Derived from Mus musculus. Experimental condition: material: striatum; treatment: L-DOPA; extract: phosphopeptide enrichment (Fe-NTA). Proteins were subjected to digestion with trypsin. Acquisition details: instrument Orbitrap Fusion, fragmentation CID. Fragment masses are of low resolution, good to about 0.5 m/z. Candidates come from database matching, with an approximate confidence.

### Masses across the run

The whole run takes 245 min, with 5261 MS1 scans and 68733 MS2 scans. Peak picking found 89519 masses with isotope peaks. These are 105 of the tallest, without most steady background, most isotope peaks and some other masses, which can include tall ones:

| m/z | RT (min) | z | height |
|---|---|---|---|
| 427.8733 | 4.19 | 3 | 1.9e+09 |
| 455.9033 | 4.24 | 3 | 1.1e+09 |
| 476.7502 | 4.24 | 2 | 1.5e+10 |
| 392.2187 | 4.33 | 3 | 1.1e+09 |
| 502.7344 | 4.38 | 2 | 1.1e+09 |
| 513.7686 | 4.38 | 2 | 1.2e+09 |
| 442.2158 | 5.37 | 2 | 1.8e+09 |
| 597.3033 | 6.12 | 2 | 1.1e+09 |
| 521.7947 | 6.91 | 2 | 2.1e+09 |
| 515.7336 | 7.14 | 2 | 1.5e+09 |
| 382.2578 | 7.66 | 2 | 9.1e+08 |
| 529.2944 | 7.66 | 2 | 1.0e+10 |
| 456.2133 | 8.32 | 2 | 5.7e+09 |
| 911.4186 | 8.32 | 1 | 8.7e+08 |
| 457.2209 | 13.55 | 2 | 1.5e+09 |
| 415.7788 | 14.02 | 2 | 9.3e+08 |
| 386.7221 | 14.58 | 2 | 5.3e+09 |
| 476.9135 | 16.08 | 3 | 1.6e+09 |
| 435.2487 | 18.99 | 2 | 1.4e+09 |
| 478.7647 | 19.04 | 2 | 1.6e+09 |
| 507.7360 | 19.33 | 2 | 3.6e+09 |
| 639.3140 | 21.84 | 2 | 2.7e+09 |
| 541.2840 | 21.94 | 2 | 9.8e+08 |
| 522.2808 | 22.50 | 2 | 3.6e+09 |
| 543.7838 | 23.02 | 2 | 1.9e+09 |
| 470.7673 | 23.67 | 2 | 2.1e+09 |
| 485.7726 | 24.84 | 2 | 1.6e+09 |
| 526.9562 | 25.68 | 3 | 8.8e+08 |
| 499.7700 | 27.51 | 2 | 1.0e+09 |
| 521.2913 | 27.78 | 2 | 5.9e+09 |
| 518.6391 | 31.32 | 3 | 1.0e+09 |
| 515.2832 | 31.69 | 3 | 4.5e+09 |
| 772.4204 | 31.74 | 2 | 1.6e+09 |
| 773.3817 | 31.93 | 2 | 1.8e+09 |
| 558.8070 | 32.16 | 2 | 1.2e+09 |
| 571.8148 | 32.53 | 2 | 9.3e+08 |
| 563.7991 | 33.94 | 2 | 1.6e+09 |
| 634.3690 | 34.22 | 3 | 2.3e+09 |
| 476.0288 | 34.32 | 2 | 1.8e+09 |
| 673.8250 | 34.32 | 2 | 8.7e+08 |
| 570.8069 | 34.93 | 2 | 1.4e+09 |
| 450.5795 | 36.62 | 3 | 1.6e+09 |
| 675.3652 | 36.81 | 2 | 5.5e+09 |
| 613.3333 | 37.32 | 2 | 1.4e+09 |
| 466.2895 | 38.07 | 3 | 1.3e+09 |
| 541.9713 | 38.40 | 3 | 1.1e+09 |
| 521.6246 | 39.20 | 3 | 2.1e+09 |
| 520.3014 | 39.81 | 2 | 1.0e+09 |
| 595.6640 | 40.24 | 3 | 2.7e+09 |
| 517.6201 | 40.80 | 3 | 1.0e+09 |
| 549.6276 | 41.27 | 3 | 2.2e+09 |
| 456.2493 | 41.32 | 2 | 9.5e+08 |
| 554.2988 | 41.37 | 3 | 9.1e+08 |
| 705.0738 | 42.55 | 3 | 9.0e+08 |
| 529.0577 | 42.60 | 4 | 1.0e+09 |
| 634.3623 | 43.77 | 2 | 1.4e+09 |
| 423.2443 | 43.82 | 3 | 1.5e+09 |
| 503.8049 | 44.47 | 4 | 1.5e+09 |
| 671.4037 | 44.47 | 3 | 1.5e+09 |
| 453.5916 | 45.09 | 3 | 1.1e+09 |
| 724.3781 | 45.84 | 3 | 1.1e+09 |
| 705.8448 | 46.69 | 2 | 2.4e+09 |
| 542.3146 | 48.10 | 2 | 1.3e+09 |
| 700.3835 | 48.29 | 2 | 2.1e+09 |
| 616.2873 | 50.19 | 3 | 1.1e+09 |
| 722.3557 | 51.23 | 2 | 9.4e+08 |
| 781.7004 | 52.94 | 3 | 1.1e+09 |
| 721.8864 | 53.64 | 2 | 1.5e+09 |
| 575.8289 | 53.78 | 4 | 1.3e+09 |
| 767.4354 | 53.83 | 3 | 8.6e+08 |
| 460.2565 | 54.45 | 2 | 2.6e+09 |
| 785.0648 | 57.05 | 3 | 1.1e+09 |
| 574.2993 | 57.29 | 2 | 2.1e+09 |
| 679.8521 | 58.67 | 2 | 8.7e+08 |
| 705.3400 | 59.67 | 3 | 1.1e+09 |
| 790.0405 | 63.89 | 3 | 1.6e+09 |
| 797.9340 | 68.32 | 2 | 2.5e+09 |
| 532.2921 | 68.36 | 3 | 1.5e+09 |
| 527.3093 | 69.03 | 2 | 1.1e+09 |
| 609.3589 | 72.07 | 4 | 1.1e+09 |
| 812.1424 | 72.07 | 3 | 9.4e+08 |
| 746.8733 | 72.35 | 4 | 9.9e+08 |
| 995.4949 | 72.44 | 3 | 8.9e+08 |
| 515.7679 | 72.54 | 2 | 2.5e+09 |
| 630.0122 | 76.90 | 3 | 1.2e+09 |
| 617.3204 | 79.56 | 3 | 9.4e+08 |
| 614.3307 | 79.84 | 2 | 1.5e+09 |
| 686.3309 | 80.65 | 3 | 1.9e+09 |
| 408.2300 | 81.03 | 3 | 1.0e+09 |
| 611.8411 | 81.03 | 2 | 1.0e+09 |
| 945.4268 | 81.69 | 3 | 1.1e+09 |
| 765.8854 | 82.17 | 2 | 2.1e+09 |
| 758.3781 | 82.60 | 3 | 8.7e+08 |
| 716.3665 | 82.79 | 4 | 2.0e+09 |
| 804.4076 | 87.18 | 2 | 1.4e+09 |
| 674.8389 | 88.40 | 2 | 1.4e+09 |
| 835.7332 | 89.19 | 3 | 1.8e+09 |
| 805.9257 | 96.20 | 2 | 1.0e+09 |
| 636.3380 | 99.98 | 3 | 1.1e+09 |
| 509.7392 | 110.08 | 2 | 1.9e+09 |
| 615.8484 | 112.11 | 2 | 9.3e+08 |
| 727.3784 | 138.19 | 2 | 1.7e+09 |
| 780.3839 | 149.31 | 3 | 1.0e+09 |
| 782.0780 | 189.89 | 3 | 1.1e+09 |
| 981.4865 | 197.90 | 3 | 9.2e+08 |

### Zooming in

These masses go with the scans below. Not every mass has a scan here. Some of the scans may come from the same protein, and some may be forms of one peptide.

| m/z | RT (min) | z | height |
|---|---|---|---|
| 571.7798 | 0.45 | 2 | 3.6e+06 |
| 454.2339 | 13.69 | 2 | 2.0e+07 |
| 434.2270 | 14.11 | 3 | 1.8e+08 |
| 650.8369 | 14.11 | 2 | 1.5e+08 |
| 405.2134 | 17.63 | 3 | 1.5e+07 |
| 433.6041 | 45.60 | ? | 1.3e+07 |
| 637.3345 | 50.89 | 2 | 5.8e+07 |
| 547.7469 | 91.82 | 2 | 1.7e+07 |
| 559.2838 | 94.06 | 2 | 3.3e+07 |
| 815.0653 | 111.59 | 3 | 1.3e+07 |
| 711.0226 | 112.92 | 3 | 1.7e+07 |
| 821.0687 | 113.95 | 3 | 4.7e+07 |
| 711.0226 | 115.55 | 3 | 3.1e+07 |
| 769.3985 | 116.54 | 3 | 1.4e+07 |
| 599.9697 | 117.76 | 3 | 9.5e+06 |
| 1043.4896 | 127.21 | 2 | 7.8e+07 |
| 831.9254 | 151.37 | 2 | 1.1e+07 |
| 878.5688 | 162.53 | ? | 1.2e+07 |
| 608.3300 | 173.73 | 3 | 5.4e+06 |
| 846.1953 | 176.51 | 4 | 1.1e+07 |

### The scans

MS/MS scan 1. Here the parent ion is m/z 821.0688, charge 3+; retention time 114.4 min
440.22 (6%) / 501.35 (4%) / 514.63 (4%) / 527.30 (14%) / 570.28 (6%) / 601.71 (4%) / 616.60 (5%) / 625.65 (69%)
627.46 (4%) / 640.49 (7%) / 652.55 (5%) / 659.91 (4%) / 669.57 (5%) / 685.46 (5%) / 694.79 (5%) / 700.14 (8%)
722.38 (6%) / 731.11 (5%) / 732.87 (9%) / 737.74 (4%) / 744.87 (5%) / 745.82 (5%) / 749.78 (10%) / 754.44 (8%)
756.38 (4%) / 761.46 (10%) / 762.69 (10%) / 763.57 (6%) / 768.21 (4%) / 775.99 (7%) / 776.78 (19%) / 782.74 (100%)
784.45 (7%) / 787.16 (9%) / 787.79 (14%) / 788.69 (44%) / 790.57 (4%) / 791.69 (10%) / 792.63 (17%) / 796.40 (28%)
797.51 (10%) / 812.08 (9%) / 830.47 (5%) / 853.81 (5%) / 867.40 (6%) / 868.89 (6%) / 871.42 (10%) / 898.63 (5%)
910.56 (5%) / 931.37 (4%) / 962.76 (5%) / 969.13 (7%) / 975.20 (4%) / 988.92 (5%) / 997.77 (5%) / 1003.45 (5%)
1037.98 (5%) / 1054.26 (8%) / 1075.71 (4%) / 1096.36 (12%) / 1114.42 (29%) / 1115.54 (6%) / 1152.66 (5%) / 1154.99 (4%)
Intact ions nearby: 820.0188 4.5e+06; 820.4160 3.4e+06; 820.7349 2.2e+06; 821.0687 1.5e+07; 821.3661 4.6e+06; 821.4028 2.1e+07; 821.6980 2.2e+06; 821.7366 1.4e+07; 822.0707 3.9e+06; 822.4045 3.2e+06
Likeliest peptide: (tmt)-LGGAVEDSSS(ph)PPSTLNLSGAHR
Estimated confidence: moderate, 70%
Alternative assignments: (tmt)-LGGAVEDS(ph)SSPPSTLNLSGAHR [very low, 15%]; (tmt)-LGGAVEDSS(ph)SPPSTLNLSGAHR [very low, 10%]
Localization is not certain.
Protein: Caytaxin (Atcay, Q8BHE3)
Ions assigned (first sequence):
- 440.22: y4
- 527.30: y5
- 625.65: y12^2
- 627.46: b5
- 640.49: y6
- 659.91: y13-98^2
- 754.44: y7
- 756.38: b6
- 788.69: precursor-98^3
- 867.40: y8
- 871.42: b7
- 1152.66: y11

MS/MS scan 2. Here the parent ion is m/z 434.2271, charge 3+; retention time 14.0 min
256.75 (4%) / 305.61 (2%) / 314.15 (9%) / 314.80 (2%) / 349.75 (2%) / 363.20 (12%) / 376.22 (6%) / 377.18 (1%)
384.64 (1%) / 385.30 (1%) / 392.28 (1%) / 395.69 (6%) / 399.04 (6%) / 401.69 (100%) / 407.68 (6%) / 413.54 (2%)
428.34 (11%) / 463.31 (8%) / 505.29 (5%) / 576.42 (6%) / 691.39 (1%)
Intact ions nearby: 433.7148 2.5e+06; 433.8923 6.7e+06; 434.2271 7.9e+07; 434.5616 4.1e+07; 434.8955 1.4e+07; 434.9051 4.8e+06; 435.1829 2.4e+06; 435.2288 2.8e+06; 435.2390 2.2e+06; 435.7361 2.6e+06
Likeliest peptide: (tmt)-RGS(ph)DAEK(tmt)
Estimated confidence: very high, 98%
Protein: Arf-GAP with GTPase, ANK repeat and PH domain-containing protein 2 (Agap2, Q3UHD9)
Ions assigned:
- 256.75: b3-98^2
- 314.15: b4-98^2
- 363.20: b4^2
- 376.22: y1
- 377.18: y1 13C
- 399.04: b5^2
- 401.69: precursor-98^3
- 428.34: precursor-18^3
- 463.31: b6^2
- 505.29: y2
- 576.42: y3
- 691.39: y4

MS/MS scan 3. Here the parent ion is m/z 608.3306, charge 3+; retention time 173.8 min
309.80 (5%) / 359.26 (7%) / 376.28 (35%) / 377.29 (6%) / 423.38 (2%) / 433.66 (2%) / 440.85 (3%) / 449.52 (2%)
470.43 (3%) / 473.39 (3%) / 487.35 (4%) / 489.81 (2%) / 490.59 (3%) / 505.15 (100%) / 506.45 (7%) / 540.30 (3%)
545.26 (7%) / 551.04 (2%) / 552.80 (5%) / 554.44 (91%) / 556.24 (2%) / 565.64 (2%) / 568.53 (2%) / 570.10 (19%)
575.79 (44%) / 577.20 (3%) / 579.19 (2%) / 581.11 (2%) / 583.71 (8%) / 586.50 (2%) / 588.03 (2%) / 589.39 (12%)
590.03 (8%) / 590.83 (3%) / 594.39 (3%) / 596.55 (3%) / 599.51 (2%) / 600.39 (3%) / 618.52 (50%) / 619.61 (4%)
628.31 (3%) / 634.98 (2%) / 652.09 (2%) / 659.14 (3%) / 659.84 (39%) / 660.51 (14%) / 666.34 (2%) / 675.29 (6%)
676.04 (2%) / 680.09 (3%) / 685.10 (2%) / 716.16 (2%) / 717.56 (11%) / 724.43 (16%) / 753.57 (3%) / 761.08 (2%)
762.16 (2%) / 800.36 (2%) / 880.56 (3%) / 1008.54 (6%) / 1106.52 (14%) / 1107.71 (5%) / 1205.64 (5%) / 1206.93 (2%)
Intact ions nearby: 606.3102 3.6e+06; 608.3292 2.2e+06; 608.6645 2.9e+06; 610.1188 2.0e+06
Likeliest peptide: (tmt)-FLTGS(ph)YQVLEK(tmt)
Estimated confidence: low, 60%
Alternative assignments: (tmt)-FLT(ph)GSYQVLEK(tmt) [low, 40%]
Localization is not certain.
Protein: Arf-GAP with GTPase, ANK repeat and PH domain-containing protein 2 (Agap2, Q3UHD9)
Ions assigned (first sequence):
- 376.28: y1
- 423.38: y5^2
- 440.85: b6-98^2
- 487.35: y2-18
- 489.81: b6^2
- 505.15: y6^2 or y2
- 575.79: precursor-98^3
- 600.39: y3-18
- 618.52: y3
- 619.61: y3 13C
- 659.84: b9^2
- 717.56: y4
- 880.56: b6-98
- 1106.52: b7
- 1205.64: b8

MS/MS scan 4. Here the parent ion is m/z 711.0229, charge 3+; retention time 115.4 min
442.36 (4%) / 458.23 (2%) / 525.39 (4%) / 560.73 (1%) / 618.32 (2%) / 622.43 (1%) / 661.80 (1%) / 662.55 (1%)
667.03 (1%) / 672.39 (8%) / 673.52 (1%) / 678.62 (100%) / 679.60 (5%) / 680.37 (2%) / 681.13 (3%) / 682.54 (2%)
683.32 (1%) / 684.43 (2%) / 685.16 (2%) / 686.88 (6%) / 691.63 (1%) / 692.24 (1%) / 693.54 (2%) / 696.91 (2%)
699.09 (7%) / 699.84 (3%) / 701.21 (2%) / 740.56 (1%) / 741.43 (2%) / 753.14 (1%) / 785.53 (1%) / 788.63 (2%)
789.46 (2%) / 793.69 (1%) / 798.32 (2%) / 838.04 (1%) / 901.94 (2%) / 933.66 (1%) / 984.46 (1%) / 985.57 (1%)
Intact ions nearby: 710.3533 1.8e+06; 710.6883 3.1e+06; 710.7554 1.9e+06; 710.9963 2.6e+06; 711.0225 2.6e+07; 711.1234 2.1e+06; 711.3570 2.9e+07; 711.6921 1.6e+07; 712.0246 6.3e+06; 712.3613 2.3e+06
Likeliest peptide: (tmt)-RPLLSSPS(ph)WGGPEPEGR
Estimated confidence: moderate, 70%
Alternative assignments: (tmt)-RPLLSS(ph)PSWGGPEPEGR [very low, 25%]; (tmt)-RPLLS(ph)SPSWGGPEPEGR [very low, 5%]
Localization is not certain.
Protein: Arf-GAP with GTPase, ANK repeat and PH domain-containing protein 2 (Agap2, Q3UHD9)
Ions assigned (first sequence):
- 442.36: b6^2
- 458.23: y4
- 525.39: b8-98^2
- 618.32: b9-98^2
- 678.62: precursor-98^3
- 684.43: y6
- 686.88: b10-18^2
- 788.63: b13-98^2
- 798.32: y8

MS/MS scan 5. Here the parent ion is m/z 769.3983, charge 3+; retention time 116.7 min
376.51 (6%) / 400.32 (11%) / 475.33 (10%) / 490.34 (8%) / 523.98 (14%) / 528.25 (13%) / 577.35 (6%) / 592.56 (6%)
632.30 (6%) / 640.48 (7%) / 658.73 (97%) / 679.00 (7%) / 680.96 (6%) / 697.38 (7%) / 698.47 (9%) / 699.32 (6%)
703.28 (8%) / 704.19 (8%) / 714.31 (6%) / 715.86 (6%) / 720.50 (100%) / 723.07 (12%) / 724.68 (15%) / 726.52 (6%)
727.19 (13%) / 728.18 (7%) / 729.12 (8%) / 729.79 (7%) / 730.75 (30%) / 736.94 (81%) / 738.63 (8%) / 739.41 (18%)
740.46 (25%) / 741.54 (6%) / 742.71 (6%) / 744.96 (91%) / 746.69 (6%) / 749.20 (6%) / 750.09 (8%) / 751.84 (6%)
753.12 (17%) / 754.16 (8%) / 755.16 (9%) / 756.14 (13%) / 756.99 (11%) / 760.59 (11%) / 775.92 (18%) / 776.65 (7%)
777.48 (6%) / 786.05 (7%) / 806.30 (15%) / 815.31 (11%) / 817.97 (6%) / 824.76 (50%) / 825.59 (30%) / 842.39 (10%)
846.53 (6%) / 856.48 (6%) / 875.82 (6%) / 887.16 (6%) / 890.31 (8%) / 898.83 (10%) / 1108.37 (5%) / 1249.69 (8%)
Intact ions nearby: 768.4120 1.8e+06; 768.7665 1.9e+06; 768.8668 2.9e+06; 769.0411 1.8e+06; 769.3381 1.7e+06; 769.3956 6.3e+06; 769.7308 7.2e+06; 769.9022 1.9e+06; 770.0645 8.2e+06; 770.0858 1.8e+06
Likeliest peptide: (tmt)-LESVPPPPPS(ph)PSAAAAGAPGAR
Estimated confidence: low, 55%
Alternative assignments: (tmt)-LESVPPPPPSPS(ph)AAAAGAPGAR [very low, 35%]
Localization is not certain.
Protein: Arf-GAP with GTPase, ANK repeat and PH domain-containing protein 2 (Agap2, Q3UHD9)
Ions assigned (first sequence):
- 400.32: y4
- 523.98: b8^2
- 528.25: y6
- 640.48: b4-18
- 658.73: b4
- 679.00: y16-98^2
- 736.94: precursor-98^3
- 824.76: y18^2
- 890.31: b16^2

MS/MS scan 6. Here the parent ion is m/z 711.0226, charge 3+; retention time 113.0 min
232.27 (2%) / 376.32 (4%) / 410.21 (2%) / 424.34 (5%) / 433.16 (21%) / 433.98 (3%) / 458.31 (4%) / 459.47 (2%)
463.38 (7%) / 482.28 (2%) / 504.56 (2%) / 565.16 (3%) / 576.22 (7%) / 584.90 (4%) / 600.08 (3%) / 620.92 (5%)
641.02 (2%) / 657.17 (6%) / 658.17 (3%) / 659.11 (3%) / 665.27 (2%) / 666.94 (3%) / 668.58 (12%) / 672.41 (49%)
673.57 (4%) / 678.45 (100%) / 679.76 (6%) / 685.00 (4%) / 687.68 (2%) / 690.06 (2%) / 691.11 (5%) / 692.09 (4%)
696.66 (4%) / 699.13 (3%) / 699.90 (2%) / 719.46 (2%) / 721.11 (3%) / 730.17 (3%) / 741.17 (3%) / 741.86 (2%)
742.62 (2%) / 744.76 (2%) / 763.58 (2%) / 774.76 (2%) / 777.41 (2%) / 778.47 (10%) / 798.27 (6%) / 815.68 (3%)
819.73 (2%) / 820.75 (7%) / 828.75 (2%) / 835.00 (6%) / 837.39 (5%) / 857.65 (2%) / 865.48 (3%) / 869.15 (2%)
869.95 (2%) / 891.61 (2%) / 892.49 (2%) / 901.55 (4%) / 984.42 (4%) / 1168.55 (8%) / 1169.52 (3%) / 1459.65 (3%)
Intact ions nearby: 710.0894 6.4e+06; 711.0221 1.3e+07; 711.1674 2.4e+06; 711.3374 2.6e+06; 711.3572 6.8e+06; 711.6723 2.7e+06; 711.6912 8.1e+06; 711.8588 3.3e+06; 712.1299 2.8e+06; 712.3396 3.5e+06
Likeliest peptide: (tmt)-RPLLSS(ph)PSWGGPEPEGR
Estimated confidence: high, 85%
Alternative assignments: (tmt)-RPLLS(ph)SPSWGGPEPEGR [very low, 15%]
Localization is not certain.
Protein: Arf-GAP with GTPase, ANK repeat and PH domain-containing protein 2 (Agap2, Q3UHD9)
Ions assigned (first sequence):
- 232.27: y2
- 433.16: b6-98^2
- 458.31: y4
- 584.90: y11^2
- 668.58: y12^2
- 678.45: precursor-98^3
- 719.46: y14-98^2
- 778.47: b5-18
- 798.27: y8
- 865.48: b6-98
- 901.55: b15-98^2
- 984.42: y9
- 1168.55: y11
- 1169.52: y11 13C

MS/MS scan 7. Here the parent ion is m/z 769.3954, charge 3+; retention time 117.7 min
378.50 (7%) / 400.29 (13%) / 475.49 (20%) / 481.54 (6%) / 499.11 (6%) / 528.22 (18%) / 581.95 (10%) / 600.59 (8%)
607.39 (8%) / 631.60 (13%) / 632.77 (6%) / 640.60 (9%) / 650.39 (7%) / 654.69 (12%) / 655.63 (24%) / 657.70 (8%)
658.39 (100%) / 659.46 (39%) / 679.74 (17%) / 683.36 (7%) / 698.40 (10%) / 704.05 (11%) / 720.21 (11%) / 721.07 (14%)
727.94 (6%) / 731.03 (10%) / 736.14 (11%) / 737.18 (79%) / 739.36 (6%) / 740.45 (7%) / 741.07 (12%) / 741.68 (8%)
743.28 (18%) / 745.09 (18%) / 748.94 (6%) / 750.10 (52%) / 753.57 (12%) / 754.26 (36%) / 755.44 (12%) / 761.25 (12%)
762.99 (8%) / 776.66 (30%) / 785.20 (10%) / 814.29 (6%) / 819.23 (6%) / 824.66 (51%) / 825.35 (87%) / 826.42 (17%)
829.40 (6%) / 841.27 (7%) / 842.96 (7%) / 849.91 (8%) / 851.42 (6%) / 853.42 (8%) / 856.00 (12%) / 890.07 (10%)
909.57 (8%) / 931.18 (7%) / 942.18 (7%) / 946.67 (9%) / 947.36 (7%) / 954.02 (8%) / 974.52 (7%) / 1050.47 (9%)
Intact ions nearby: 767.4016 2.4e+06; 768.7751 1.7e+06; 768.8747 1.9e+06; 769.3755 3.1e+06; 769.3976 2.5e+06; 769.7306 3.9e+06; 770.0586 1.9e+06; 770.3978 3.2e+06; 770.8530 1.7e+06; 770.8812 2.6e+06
Likeliest peptide: (tmt)-LESVPPPPPS(ph)PSAAAAGAPGAR
Estimated confidence: moderate, 80%
Alternative assignments: (tmt)-LESVPPPPPSPS(ph)AAAAGAPGAR [very low, 10%]
Localization is not certain.
Protein: Arf-GAP with GTPase, ANK repeat and PH domain-containing protein 2 (Agap2, Q3UHD9)
Ions assigned (first sequence):
- 400.29: y4
- 528.22: y6
- 655.63: b11-98^2
- 658.39: b4
- 659.46: b4 13C
- 679.74: y15^2
- 737.18: precursor-98^3
- 776.66: y17^2
- 824.66: y18^2
- 890.07: b16^2

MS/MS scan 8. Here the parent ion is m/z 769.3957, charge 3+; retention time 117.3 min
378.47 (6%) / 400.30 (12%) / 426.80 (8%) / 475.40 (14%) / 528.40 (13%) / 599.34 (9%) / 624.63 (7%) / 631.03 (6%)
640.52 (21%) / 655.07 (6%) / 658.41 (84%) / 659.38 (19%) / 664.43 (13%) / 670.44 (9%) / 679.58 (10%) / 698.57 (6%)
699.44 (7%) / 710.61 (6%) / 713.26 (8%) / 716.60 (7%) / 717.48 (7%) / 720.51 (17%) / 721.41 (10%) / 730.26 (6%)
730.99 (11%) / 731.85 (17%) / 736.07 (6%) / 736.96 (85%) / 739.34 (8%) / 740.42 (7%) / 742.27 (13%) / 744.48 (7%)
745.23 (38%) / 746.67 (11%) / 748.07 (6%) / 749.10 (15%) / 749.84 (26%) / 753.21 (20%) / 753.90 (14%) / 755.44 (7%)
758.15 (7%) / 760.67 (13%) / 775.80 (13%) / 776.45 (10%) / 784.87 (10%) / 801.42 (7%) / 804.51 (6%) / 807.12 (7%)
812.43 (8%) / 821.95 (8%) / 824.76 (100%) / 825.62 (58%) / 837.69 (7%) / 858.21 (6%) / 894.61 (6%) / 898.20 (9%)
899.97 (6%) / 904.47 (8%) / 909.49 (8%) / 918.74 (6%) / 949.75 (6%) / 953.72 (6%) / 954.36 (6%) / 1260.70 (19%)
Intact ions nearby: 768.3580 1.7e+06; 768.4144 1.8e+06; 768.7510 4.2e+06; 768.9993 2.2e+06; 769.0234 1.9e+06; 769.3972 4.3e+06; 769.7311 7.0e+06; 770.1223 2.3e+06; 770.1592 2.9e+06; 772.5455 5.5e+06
Likeliest peptide: (tmt)-LESVPPPPPS(ph)PSAAAAGAPGAR
Estimated confidence: low, 55%
Alternative assignments: (tmt)-LESVPPPPPSPS(ph)AAAAGAPGAR [low, 45%]
Localization is not certain.
Protein: Arf-GAP with GTPase, ANK repeat and PH domain-containing protein 2 (Agap2, Q3UHD9)
Ions assigned (first sequence):
- 400.30: y4
- 528.40: y6
- 599.34: y7
- 640.52: b4-18
- 658.41: b4
- 659.38: b4 13C
- 670.44: y8
- 679.58: y15^2
- 736.96: precursor-98^3
- 748.07: b12^2
- 755.44: b5
- 776.45: y17^2
- 812.43: y10
- 824.76: y18^2
- 949.75: b7
- 953.72: b19-98^2
- 1260.70: y14

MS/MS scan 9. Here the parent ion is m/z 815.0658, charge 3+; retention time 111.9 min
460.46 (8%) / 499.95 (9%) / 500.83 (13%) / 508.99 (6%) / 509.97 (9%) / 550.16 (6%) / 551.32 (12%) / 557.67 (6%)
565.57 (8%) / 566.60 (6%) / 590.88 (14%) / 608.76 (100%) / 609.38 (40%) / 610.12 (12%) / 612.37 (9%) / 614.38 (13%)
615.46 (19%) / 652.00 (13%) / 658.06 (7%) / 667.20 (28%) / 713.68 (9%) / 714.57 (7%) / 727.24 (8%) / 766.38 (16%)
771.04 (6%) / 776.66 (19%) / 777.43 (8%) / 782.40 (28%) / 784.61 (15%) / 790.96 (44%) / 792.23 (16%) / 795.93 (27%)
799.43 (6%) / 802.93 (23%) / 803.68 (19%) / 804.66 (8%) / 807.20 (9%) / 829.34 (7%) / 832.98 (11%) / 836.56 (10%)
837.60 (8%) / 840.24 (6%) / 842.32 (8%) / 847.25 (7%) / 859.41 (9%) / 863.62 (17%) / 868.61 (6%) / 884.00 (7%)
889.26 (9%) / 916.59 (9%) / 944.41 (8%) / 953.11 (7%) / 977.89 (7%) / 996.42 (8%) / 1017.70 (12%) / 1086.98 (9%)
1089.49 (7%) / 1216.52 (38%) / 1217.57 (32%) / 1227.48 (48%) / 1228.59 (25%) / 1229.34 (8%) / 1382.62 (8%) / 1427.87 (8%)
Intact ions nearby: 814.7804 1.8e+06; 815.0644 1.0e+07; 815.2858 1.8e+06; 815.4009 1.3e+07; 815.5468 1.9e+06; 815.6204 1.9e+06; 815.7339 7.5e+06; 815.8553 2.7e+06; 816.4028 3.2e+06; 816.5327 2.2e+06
Likeliest peptide: (tmt)-ST(ph)GGPPGPGPLPGPQGLSSSSGSR
Estimated confidence: low, 50%
Alternative assignments: (tmt)-S(ph)TGGPPGPGPLPGPQGLSSSSGSR [very low, 35%]
Localization is not certain.
Protein: Arf-GAP with GTPase, ANK repeat and PH domain-containing protein 2 (Agap2, Q3UHD9)
Ions assigned (first sequence):
- 551.32: y12-18^2
- 608.76: y13^2
- 612.37: b4
- 667.20: y7
- 713.68: y15^2
- 790.96: y17^2
- 840.24: b17-98^2
- 889.26: b17^2
- 916.59: y20^2
- 1216.52: y13
- 1217.57: y13 13C
- 1227.48: b11
- 1228.59: b11 13C

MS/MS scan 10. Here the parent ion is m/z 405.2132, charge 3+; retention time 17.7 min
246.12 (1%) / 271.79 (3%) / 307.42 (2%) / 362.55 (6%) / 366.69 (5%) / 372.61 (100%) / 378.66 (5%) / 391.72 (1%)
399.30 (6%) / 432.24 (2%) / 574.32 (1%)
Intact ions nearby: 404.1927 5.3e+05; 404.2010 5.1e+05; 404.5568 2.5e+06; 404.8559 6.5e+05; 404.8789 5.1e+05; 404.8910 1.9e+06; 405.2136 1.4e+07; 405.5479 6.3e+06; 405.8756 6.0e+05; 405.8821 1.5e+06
Likeliest peptide: (tmt)-RSS(ph)AASLGR
Estimated confidence: low, 50%
Alternative assignments: (tmt)-RS(ph)SAASLGR [low, 40%]
Localization is not certain.
Protein: Arf-GAP with GTPase, ANK repeat and PH domain-containing protein 2 (Agap2, Q3UHD9)
Ions assigned (first sequence):
- 271.79: b3-98^2
- 307.42: b4-98^2
- 372.61: precursor-98^3
- 399.30: precursor-18^3
- 432.24: y4
- 574.32: y6

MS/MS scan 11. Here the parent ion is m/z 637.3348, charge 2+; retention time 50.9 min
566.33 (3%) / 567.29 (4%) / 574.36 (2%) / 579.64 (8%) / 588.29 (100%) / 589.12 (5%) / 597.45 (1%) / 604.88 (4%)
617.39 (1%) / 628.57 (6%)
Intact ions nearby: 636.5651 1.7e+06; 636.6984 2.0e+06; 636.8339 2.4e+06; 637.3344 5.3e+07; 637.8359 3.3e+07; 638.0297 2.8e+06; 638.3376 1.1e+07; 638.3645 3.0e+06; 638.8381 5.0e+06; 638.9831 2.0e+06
Likeliest peptide: (tmt)-RTS(ph)LFANR
Estimated confidence: very low, 35%
Alternative assignments: (tmt)-RT(ph)SLFANR [very low, 20%]
Localization is not certain.
Protein: Arf-GAP with GTPase, ANK repeat and PH domain-containing protein 2 (Agap2, Q3UHD9), if the peptide is right
Ions assigned (first sequence):
- 588.29: precursor-98^2
- 628.57: precursor-18^2

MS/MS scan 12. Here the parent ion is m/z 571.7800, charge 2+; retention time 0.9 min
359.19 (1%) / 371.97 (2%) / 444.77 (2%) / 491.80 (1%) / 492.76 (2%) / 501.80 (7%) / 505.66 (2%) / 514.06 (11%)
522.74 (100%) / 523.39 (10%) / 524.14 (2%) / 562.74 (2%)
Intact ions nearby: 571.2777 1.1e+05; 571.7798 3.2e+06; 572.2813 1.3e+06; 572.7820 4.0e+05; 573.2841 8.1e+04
Likeliest peptide: (tmt)-EGGRAS(ph)TR
Estimated confidence: low, 55%
Alternative assignments: (tmt)-EGGRAST(ph)R [very low, 35%]
Localization is not certain.
Protein: Arf-GAP with GTPase, ANK repeat and PH domain-containing protein 2 (Agap2, Q3UHD9)
Ions assigned (first sequence):
- 514.06: y4
- 522.74: precursor-98^2
- 562.74: precursor-18^2

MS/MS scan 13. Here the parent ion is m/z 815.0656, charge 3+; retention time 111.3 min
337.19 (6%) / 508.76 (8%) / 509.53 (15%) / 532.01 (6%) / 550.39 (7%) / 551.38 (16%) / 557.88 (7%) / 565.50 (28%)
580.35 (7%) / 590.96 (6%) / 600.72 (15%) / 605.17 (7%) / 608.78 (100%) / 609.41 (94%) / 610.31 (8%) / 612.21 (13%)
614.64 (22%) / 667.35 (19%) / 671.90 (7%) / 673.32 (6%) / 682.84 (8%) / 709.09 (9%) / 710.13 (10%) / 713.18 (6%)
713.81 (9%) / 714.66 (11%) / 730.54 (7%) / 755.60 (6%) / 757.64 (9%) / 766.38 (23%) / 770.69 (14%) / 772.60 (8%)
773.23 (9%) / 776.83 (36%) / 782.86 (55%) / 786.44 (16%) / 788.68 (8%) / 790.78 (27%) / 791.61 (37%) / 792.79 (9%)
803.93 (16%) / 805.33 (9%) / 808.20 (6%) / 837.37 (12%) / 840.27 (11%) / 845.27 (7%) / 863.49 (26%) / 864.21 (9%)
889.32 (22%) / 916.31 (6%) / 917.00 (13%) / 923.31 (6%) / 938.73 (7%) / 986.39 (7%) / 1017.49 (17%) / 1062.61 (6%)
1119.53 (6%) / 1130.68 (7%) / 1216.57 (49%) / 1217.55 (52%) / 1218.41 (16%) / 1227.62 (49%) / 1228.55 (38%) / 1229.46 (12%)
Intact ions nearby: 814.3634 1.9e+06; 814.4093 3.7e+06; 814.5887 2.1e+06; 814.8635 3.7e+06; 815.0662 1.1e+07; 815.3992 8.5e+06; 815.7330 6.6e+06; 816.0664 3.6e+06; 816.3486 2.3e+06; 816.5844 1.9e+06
Likeliest peptide: (tmt)-ST(ph)GGPPGPGPLPGPQGLSSSSGSR
Estimated confidence: low, 50%
Alternative assignments: (tmt)-S(ph)TGGPPGPGPLPGPQGLSSSSGSR [low, 40%]
Localization is not certain.
Protein: Arf-GAP with GTPase, ANK repeat and PH domain-containing protein 2 (Agap2, Q3UHD9)
Ions assigned (first sequence):
- 532.01: y11^2
- 551.38: y12-18^2
- 580.35: y6
- 608.78: y13^2
- 612.21: b4
- 667.35: y7
- 713.81: y15^2
- 782.86: precursor-98^3
- 790.78: y17^2
- 803.93: b15^2
- 837.37: y9
- 840.27: b17-98^2
- 863.49: b7
- 889.32: b17^2
- 1017.49: b9
- 1062.61: y11
- 1119.53: y12
- 1216.57: y13
- 1227.62: b11
- 1228.55: b11 13C

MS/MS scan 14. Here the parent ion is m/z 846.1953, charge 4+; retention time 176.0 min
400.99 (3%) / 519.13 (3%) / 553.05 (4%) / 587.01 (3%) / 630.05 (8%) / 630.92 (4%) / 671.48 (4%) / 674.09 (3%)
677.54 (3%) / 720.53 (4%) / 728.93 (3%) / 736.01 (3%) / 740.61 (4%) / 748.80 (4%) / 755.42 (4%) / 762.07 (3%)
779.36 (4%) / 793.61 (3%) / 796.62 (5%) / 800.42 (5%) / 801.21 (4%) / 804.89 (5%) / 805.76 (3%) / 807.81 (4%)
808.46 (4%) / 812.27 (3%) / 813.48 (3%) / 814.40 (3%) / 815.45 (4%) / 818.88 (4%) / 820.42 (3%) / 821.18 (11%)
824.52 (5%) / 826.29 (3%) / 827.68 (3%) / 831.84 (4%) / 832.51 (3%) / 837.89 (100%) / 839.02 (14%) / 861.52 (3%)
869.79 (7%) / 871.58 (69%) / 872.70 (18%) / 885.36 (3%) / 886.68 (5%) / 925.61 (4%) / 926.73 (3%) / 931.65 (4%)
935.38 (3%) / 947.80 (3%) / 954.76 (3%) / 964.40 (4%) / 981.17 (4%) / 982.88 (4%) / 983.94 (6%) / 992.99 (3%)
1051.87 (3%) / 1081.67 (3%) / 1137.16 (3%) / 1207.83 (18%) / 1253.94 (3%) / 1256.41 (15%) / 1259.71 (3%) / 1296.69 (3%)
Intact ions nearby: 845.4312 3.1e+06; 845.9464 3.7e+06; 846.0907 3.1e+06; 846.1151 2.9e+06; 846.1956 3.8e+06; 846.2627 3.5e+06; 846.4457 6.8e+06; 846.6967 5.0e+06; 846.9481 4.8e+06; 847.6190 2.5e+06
Likeliest peptide: (tmt)-LSLWAAPPGPPLSGGLS(ph)PDSK(tmt)PGGAPSSSR
Estimated confidence: moderate, 80%
Protein: Arf-GAP with GTPase, ANK repeat and PH domain-containing protein 2 (Agap2, Q3UHD9), if the peptide is right
Ions assigned:
- 800.42: b5
- 815.45: y9
- 827.68: y15-98^2
- 837.89: y24^3
- 871.58: b6
- 1207.83: y23^2
- 1256.41: y24^2
- 1259.71: y11

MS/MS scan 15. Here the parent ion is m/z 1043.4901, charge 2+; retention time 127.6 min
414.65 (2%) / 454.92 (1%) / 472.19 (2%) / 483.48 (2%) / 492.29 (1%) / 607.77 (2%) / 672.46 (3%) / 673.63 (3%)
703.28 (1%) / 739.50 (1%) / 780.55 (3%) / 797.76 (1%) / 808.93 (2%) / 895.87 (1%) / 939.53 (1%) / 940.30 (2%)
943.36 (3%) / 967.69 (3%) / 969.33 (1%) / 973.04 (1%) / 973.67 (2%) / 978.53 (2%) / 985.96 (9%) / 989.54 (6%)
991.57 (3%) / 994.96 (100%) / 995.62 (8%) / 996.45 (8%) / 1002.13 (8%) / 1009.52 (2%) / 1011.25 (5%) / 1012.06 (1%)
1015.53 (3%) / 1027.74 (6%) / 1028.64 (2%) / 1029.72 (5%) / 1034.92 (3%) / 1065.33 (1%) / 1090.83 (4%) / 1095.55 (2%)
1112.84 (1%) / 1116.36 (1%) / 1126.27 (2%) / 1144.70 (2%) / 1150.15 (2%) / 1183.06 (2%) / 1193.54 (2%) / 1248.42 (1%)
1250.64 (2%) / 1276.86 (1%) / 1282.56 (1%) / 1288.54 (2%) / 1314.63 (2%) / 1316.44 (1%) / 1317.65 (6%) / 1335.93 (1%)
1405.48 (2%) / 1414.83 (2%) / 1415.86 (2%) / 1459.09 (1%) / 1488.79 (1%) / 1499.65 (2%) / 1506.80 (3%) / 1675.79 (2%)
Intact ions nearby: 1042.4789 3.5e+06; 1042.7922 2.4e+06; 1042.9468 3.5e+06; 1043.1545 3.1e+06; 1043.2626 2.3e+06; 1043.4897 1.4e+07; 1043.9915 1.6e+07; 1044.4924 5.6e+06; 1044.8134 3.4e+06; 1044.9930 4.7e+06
Likeliest peptide: (tmt)-ALS(ph)TDC(cam)TPSGDLSPLSR
Estimated confidence: low, 60%
Alternative assignments: (tmt)-ALST(ph)DC(cam)TPSGDLSPLSR [very low, 20%]; (tmt)-ALSTDC(cam)TPS(ph)GDLSPLSR [very low, 10%]; (tmt)-ALSTDC(cam)T(ph)PSGDLSPLSR [very low, 5%]
Localization is not certain.
Protein: Arf-GAP with GTPase, ANK repeat and PH domain-containing protein 2 (Agap2, Q3UHD9)
Ions assigned (first sequence):
- 483.48: b3-98
- 672.46: y6
- 994.96: precursor-98^2
- 1144.70: b9-98

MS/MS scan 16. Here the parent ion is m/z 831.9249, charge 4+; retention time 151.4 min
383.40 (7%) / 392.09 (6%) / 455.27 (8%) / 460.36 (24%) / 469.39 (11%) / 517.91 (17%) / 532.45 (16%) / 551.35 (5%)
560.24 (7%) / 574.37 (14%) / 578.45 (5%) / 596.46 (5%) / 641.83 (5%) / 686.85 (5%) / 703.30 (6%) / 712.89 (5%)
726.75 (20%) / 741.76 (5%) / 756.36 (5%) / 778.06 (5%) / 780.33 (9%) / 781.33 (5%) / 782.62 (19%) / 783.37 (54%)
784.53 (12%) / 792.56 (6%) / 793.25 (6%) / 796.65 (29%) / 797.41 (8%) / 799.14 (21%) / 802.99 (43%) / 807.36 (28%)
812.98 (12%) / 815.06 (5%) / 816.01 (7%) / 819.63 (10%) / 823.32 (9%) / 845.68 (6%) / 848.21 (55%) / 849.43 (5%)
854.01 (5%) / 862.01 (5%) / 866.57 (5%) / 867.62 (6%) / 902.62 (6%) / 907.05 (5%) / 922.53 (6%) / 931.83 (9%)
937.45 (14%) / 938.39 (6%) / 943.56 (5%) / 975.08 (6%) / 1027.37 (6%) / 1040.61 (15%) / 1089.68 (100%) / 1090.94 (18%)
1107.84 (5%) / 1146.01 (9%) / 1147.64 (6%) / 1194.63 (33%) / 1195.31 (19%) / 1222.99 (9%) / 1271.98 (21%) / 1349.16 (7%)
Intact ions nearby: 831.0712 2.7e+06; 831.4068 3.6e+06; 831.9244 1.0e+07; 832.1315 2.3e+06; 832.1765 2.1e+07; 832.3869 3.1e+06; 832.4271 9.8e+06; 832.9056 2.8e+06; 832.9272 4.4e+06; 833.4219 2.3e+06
Likeliest peptide: (tmt)-STGGPPGPGPLPGPQGLS(ph)SSSGSRELLGAELR
Estimated confidence: very low, 20%
Alternative assignments: (tmt)-STGGPPGPGPLPGPQGLSSS(ph)SGSRELLGAELR [very low, 20%]; (tmt)-STGGPPGPGPLPGPQGLSS(ph)SSGSRELLGAELR [very low, 15%]; (tmt)-STGGPPGPGPLPGPQGLSSSS(ph)GSRELLGAELR [very low, 15%]
Localization is not certain.
Protein: Arf-GAP with GTPase, ANK repeat and PH domain-containing protein 2 (Agap2, Q3UHD9), if the peptide is right
Ions assigned (first sequence):
- 469.39: b9^2
- 517.91: b10^2
- 532.45: b4
- 574.37: b11^2
- 783.37: b7
- 784.53: b7 13C
- 792.56: b16^2
- 815.06: y15^2
- 848.21: y25^3
- 937.45: b9
- 938.39: b9 13C
- 1040.61: y21-98^2
- 1089.68: y21^2
- 1146.01: y22^2 or y23-98^2
- 1147.64: b11
- 1194.63: y23^2
- 1222.99: y25-98^2 or y24^2
- 1271.98: y25^2

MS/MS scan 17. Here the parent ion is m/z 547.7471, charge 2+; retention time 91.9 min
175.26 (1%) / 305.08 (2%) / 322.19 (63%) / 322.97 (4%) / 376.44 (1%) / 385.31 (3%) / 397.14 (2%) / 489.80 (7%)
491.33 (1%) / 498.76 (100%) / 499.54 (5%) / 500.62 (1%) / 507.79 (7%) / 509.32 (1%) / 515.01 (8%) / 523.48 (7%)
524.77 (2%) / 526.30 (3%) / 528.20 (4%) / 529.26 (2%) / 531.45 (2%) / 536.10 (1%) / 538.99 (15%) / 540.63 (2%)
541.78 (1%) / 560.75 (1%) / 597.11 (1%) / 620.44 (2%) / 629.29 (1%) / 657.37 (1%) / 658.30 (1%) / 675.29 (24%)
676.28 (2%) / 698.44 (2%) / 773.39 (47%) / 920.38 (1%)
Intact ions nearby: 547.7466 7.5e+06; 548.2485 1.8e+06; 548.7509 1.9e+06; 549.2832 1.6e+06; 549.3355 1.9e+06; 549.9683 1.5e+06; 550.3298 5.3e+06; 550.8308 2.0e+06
Likeliest peptide: (tmt)-GFGS(ph)DFR
Estimated confidence: very high, 98%
Protein: Beta-hexosaminidase subunit beta (Hexb, P20060)
Ions assigned:
- 305.08: y2-17
- 322.19: y2
- 498.76: precursor-98^2
- 538.99: precursor-18^2
- 675.29: b5-98
- 676.28: b5-98 13C
- 773.39: b5

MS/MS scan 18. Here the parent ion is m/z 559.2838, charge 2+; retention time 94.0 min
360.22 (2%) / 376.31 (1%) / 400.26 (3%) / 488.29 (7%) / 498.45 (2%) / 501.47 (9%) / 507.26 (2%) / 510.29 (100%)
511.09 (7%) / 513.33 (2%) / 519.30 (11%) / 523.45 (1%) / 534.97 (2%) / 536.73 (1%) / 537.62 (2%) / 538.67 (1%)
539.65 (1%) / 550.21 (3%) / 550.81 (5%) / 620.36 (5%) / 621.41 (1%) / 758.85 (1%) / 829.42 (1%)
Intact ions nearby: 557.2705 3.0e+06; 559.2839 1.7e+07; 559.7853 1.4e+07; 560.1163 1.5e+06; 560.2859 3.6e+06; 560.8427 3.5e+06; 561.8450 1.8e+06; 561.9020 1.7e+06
Likeliest peptide: (tmt)-TS(ph)LFANR
Estimated confidence: moderate, 70%
Alternative assignments: (tmt)-T(ph)SLFANR [very low, 30%]
Localization is not certain.
Protein: Arf-GAP with GTPase, ANK repeat and PH domain-containing protein 2 (Agap2, Q3UHD9)
Ions assigned (first sequence):
- 360.22: y3
- 400.26: b2-98
- 510.29: precursor-98^2
- 513.33: b3-98
- 550.21: precursor-18^2
- 620.36: y5
- 621.41: y5 13C
- 829.42: b5

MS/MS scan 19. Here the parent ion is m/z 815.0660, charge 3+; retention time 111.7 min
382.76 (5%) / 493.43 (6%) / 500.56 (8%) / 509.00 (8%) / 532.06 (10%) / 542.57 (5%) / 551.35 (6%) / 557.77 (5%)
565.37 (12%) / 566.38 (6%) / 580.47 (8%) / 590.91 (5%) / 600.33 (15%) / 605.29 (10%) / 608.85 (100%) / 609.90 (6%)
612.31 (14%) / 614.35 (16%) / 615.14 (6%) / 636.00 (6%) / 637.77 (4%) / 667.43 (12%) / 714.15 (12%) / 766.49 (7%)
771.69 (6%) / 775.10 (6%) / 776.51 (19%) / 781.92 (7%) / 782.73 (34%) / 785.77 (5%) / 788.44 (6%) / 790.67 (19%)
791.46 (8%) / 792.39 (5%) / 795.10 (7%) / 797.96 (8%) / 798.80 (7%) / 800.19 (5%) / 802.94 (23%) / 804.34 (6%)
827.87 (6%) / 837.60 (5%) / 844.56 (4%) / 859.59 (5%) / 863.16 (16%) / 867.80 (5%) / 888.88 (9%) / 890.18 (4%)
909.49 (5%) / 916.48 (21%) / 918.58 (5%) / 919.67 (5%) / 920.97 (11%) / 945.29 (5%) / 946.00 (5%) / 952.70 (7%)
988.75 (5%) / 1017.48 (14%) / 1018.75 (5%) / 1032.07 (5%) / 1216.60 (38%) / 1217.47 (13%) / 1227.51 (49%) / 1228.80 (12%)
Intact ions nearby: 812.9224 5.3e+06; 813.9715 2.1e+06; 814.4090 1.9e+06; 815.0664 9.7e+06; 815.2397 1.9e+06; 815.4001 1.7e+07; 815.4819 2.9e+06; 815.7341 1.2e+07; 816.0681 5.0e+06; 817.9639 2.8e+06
Likeliest peptide: (tmt)-ST(ph)GGPPGPGPLPGPQGLSSSSGSR
Estimated confidence: low, 45%
Alternative assignments: (tmt)-S(ph)TGGPPGPGPLPGPQGLSSSSGSR [low, 45%]
Localization is not certain.
Protein: Arf-GAP with GTPase, ANK repeat and PH domain-containing protein 2 (Agap2, Q3UHD9)
Ions assigned (first sequence):
- 493.43: y5
- 532.06: y11^2
- 580.47: y6
- 608.85: y13^2
- 612.31: b4
- 667.43: y7
- 714.15: y15^2
- 782.73: precursor-98^3
- 788.44: b6-18
- 837.60: y9
- 863.16: b7
- 888.88: b17^2
- 916.48: y20^2
- 945.29: y21^2
- 1017.48: b9
- 1216.60: y13
- 1217.47: y13 13C
- 1227.51: b11

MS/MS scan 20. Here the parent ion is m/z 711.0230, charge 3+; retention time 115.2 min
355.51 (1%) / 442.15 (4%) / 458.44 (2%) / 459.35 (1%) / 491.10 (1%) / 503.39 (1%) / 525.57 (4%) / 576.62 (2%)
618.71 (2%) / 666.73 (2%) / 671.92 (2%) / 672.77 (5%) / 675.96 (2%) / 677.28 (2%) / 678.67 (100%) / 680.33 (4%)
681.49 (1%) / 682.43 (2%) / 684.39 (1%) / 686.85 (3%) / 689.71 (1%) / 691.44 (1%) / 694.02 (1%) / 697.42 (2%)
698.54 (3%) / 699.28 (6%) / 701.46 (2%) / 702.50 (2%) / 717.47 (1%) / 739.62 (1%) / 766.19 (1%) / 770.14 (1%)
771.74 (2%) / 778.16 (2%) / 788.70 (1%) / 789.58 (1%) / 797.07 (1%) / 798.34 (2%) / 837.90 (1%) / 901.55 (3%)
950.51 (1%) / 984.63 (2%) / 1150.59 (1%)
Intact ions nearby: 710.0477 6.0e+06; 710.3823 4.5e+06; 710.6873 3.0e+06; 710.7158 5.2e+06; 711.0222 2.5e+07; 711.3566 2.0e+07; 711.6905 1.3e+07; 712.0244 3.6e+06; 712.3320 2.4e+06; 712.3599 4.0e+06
Likeliest peptide: (tmt)-RPLLSSPS(ph)WGGPEPEGR
Estimated confidence: moderate, 70%
Alternative assignments: (tmt)-RPLLSS(ph)PSWGGPEPEGR [very low, 25%]
Localization is not certain.
Protein: Arf-GAP with GTPase, ANK repeat and PH domain-containing protein 2 (Agap2, Q3UHD9)
Ions assigned (first sequence):
- 525.57: b8-98^2
- 678.67: precursor-98^3
- 798.34: y8
- 901.55: b15-98^2

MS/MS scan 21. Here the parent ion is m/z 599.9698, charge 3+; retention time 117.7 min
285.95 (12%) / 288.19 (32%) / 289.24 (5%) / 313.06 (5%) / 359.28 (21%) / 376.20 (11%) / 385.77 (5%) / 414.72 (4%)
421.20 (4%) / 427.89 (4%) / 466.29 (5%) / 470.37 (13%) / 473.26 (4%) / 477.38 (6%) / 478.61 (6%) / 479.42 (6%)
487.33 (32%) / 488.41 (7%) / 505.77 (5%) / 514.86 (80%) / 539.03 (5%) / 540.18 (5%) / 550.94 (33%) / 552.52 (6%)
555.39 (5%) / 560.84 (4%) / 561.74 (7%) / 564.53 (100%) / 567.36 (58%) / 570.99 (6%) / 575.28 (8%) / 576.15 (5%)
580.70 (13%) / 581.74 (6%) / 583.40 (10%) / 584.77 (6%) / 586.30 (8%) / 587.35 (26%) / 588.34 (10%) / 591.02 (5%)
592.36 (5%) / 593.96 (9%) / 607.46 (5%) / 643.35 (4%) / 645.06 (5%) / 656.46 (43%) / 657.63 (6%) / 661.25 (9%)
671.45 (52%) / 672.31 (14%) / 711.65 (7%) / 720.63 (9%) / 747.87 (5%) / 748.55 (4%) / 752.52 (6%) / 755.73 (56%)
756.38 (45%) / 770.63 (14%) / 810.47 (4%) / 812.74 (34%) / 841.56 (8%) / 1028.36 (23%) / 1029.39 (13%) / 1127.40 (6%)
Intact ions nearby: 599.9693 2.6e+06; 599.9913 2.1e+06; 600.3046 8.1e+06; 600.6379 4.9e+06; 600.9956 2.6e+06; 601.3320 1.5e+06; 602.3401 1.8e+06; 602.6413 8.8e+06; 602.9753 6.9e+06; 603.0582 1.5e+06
Likeliest peptide: (tmt)-TDSQS(ph)EAVAIQAIR
Estimated confidence: low, 60%
Alternative assignments: (tmt)-TDS(ph)QSEAVAIQAIR [very low, 25%]; (tmt)-T(ph)DSQSEAVAIQAIR [very low, 10%]
Localization is not certain.
Protein: Arf-GAP with GTPase, ANK repeat and PH domain-containing protein 2 (Agap2, Q3UHD9)
Ions assigned (first sequence):
- 288.19: y2
- 359.28: y3
- 385.77: y7^2
- 421.20: y8^2
- 470.37: y4-17 or b6-18^2
- 487.33: y4
- 488.41: y4 13C
- 505.77: b7-18^2
- 514.86: b7^2
- 550.94: b9-98^2
- 564.53: b8^2
- 567.36: precursor-98^3
- 583.40: y5-17
- 593.96: precursor-18^3
- 607.46: b10-98^2
- 643.35: b4-18
- 656.46: b10^2
- 661.25: b4
- 671.45: y6
- 672.31: y6 13C
- 720.63: b11^2
- 755.73: b12^2
- 770.63: y7
- 812.74: b13^2
- 841.56: y8
- 1028.36: b7
- 1029.39: b7 13C

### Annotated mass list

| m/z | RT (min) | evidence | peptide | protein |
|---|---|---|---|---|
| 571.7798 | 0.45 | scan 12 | (tmt)-EGGRAS(ph)TR (site uncertain) | Agap2 |
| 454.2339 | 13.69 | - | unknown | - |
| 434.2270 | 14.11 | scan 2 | (tmt)-RGS(ph)DAEK(tmt) | Agap2 |
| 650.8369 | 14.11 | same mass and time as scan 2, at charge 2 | (tmt)-RGS(ph)DAEK(tmt) | Agap2 |
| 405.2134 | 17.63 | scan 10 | (tmt)-RSS(ph)AASLGR (site uncertain) | Agap2 |
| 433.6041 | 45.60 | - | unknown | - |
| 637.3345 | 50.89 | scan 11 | (tmt)-RTS(ph)LFANR (only a guess) | Agap2, if the peptide is right |
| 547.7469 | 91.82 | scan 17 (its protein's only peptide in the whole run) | (tmt)-GFGS(ph)DFR | Hexb (rests on one peptide) |
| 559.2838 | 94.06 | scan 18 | (tmt)-TS(ph)LFANR (site uncertain) | Agap2 |
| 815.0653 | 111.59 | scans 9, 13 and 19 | (tmt)-ST(ph)GGPPGPGPLPGPQGLSSSSGSR (site uncertain) | Agap2 |
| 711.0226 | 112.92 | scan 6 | (tmt)-RPLLSS(ph)PSWGGPEPEGR (site uncertain) | Agap2 |
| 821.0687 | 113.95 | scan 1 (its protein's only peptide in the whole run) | (tmt)-LGGAVEDSSS(ph)PPSTLNLSGAHR (site uncertain) | Atcay (rests on one peptide) |
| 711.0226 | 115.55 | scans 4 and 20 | (tmt)-RPLLSSPS(ph)WGGPEPEGR (site uncertain) | Agap2 |
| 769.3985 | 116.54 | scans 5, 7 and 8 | (tmt)-LESVPPPPPS(ph)PSAAAAGAPGAR (site uncertain) | Agap2 |
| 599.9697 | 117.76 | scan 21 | (tmt)-TDSQS(ph)EAVAIQAIR (site uncertain) | Agap2 |
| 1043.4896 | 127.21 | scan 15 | (tmt)-ALS(ph)TDC(cam)TPSGDLSPLSR (site uncertain) | Agap2 |
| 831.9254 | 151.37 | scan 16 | (tmt)-STGGPPGPGPLPGPQGLS(ph)SSSGSRELLGAELR (only a guess) | Agap2, if the peptide is right |
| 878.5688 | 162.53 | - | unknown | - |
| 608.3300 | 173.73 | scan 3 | (tmt)-FLTGS(ph)YQVLEK(tmt) (site uncertain) | Agap2 |
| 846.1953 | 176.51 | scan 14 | (tmt)-LSLWAAPPGPPLSGGLS(ph)PDSK(tmt)PGGAPSSSR (uncertain) | Agap2, if the peptide is right |

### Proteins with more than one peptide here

- Scans 2, 3, 4, 5, 6, 7, 8, 9, 10, 12, 13, 15, 18, 19, 20 and 21: 10 peptides of Arf-GAP with GTPase, ANK repeat and PH domain-containing protein 2 (Agap2, Q3UHD9). These scans cover residues 24-45, 142-158, 327-334, 349-372, 420-430, 641-654, 800-816, 919-932 and 1170-1178 of its 1186 residues. Scans 11, 14 and 16 may belong here too.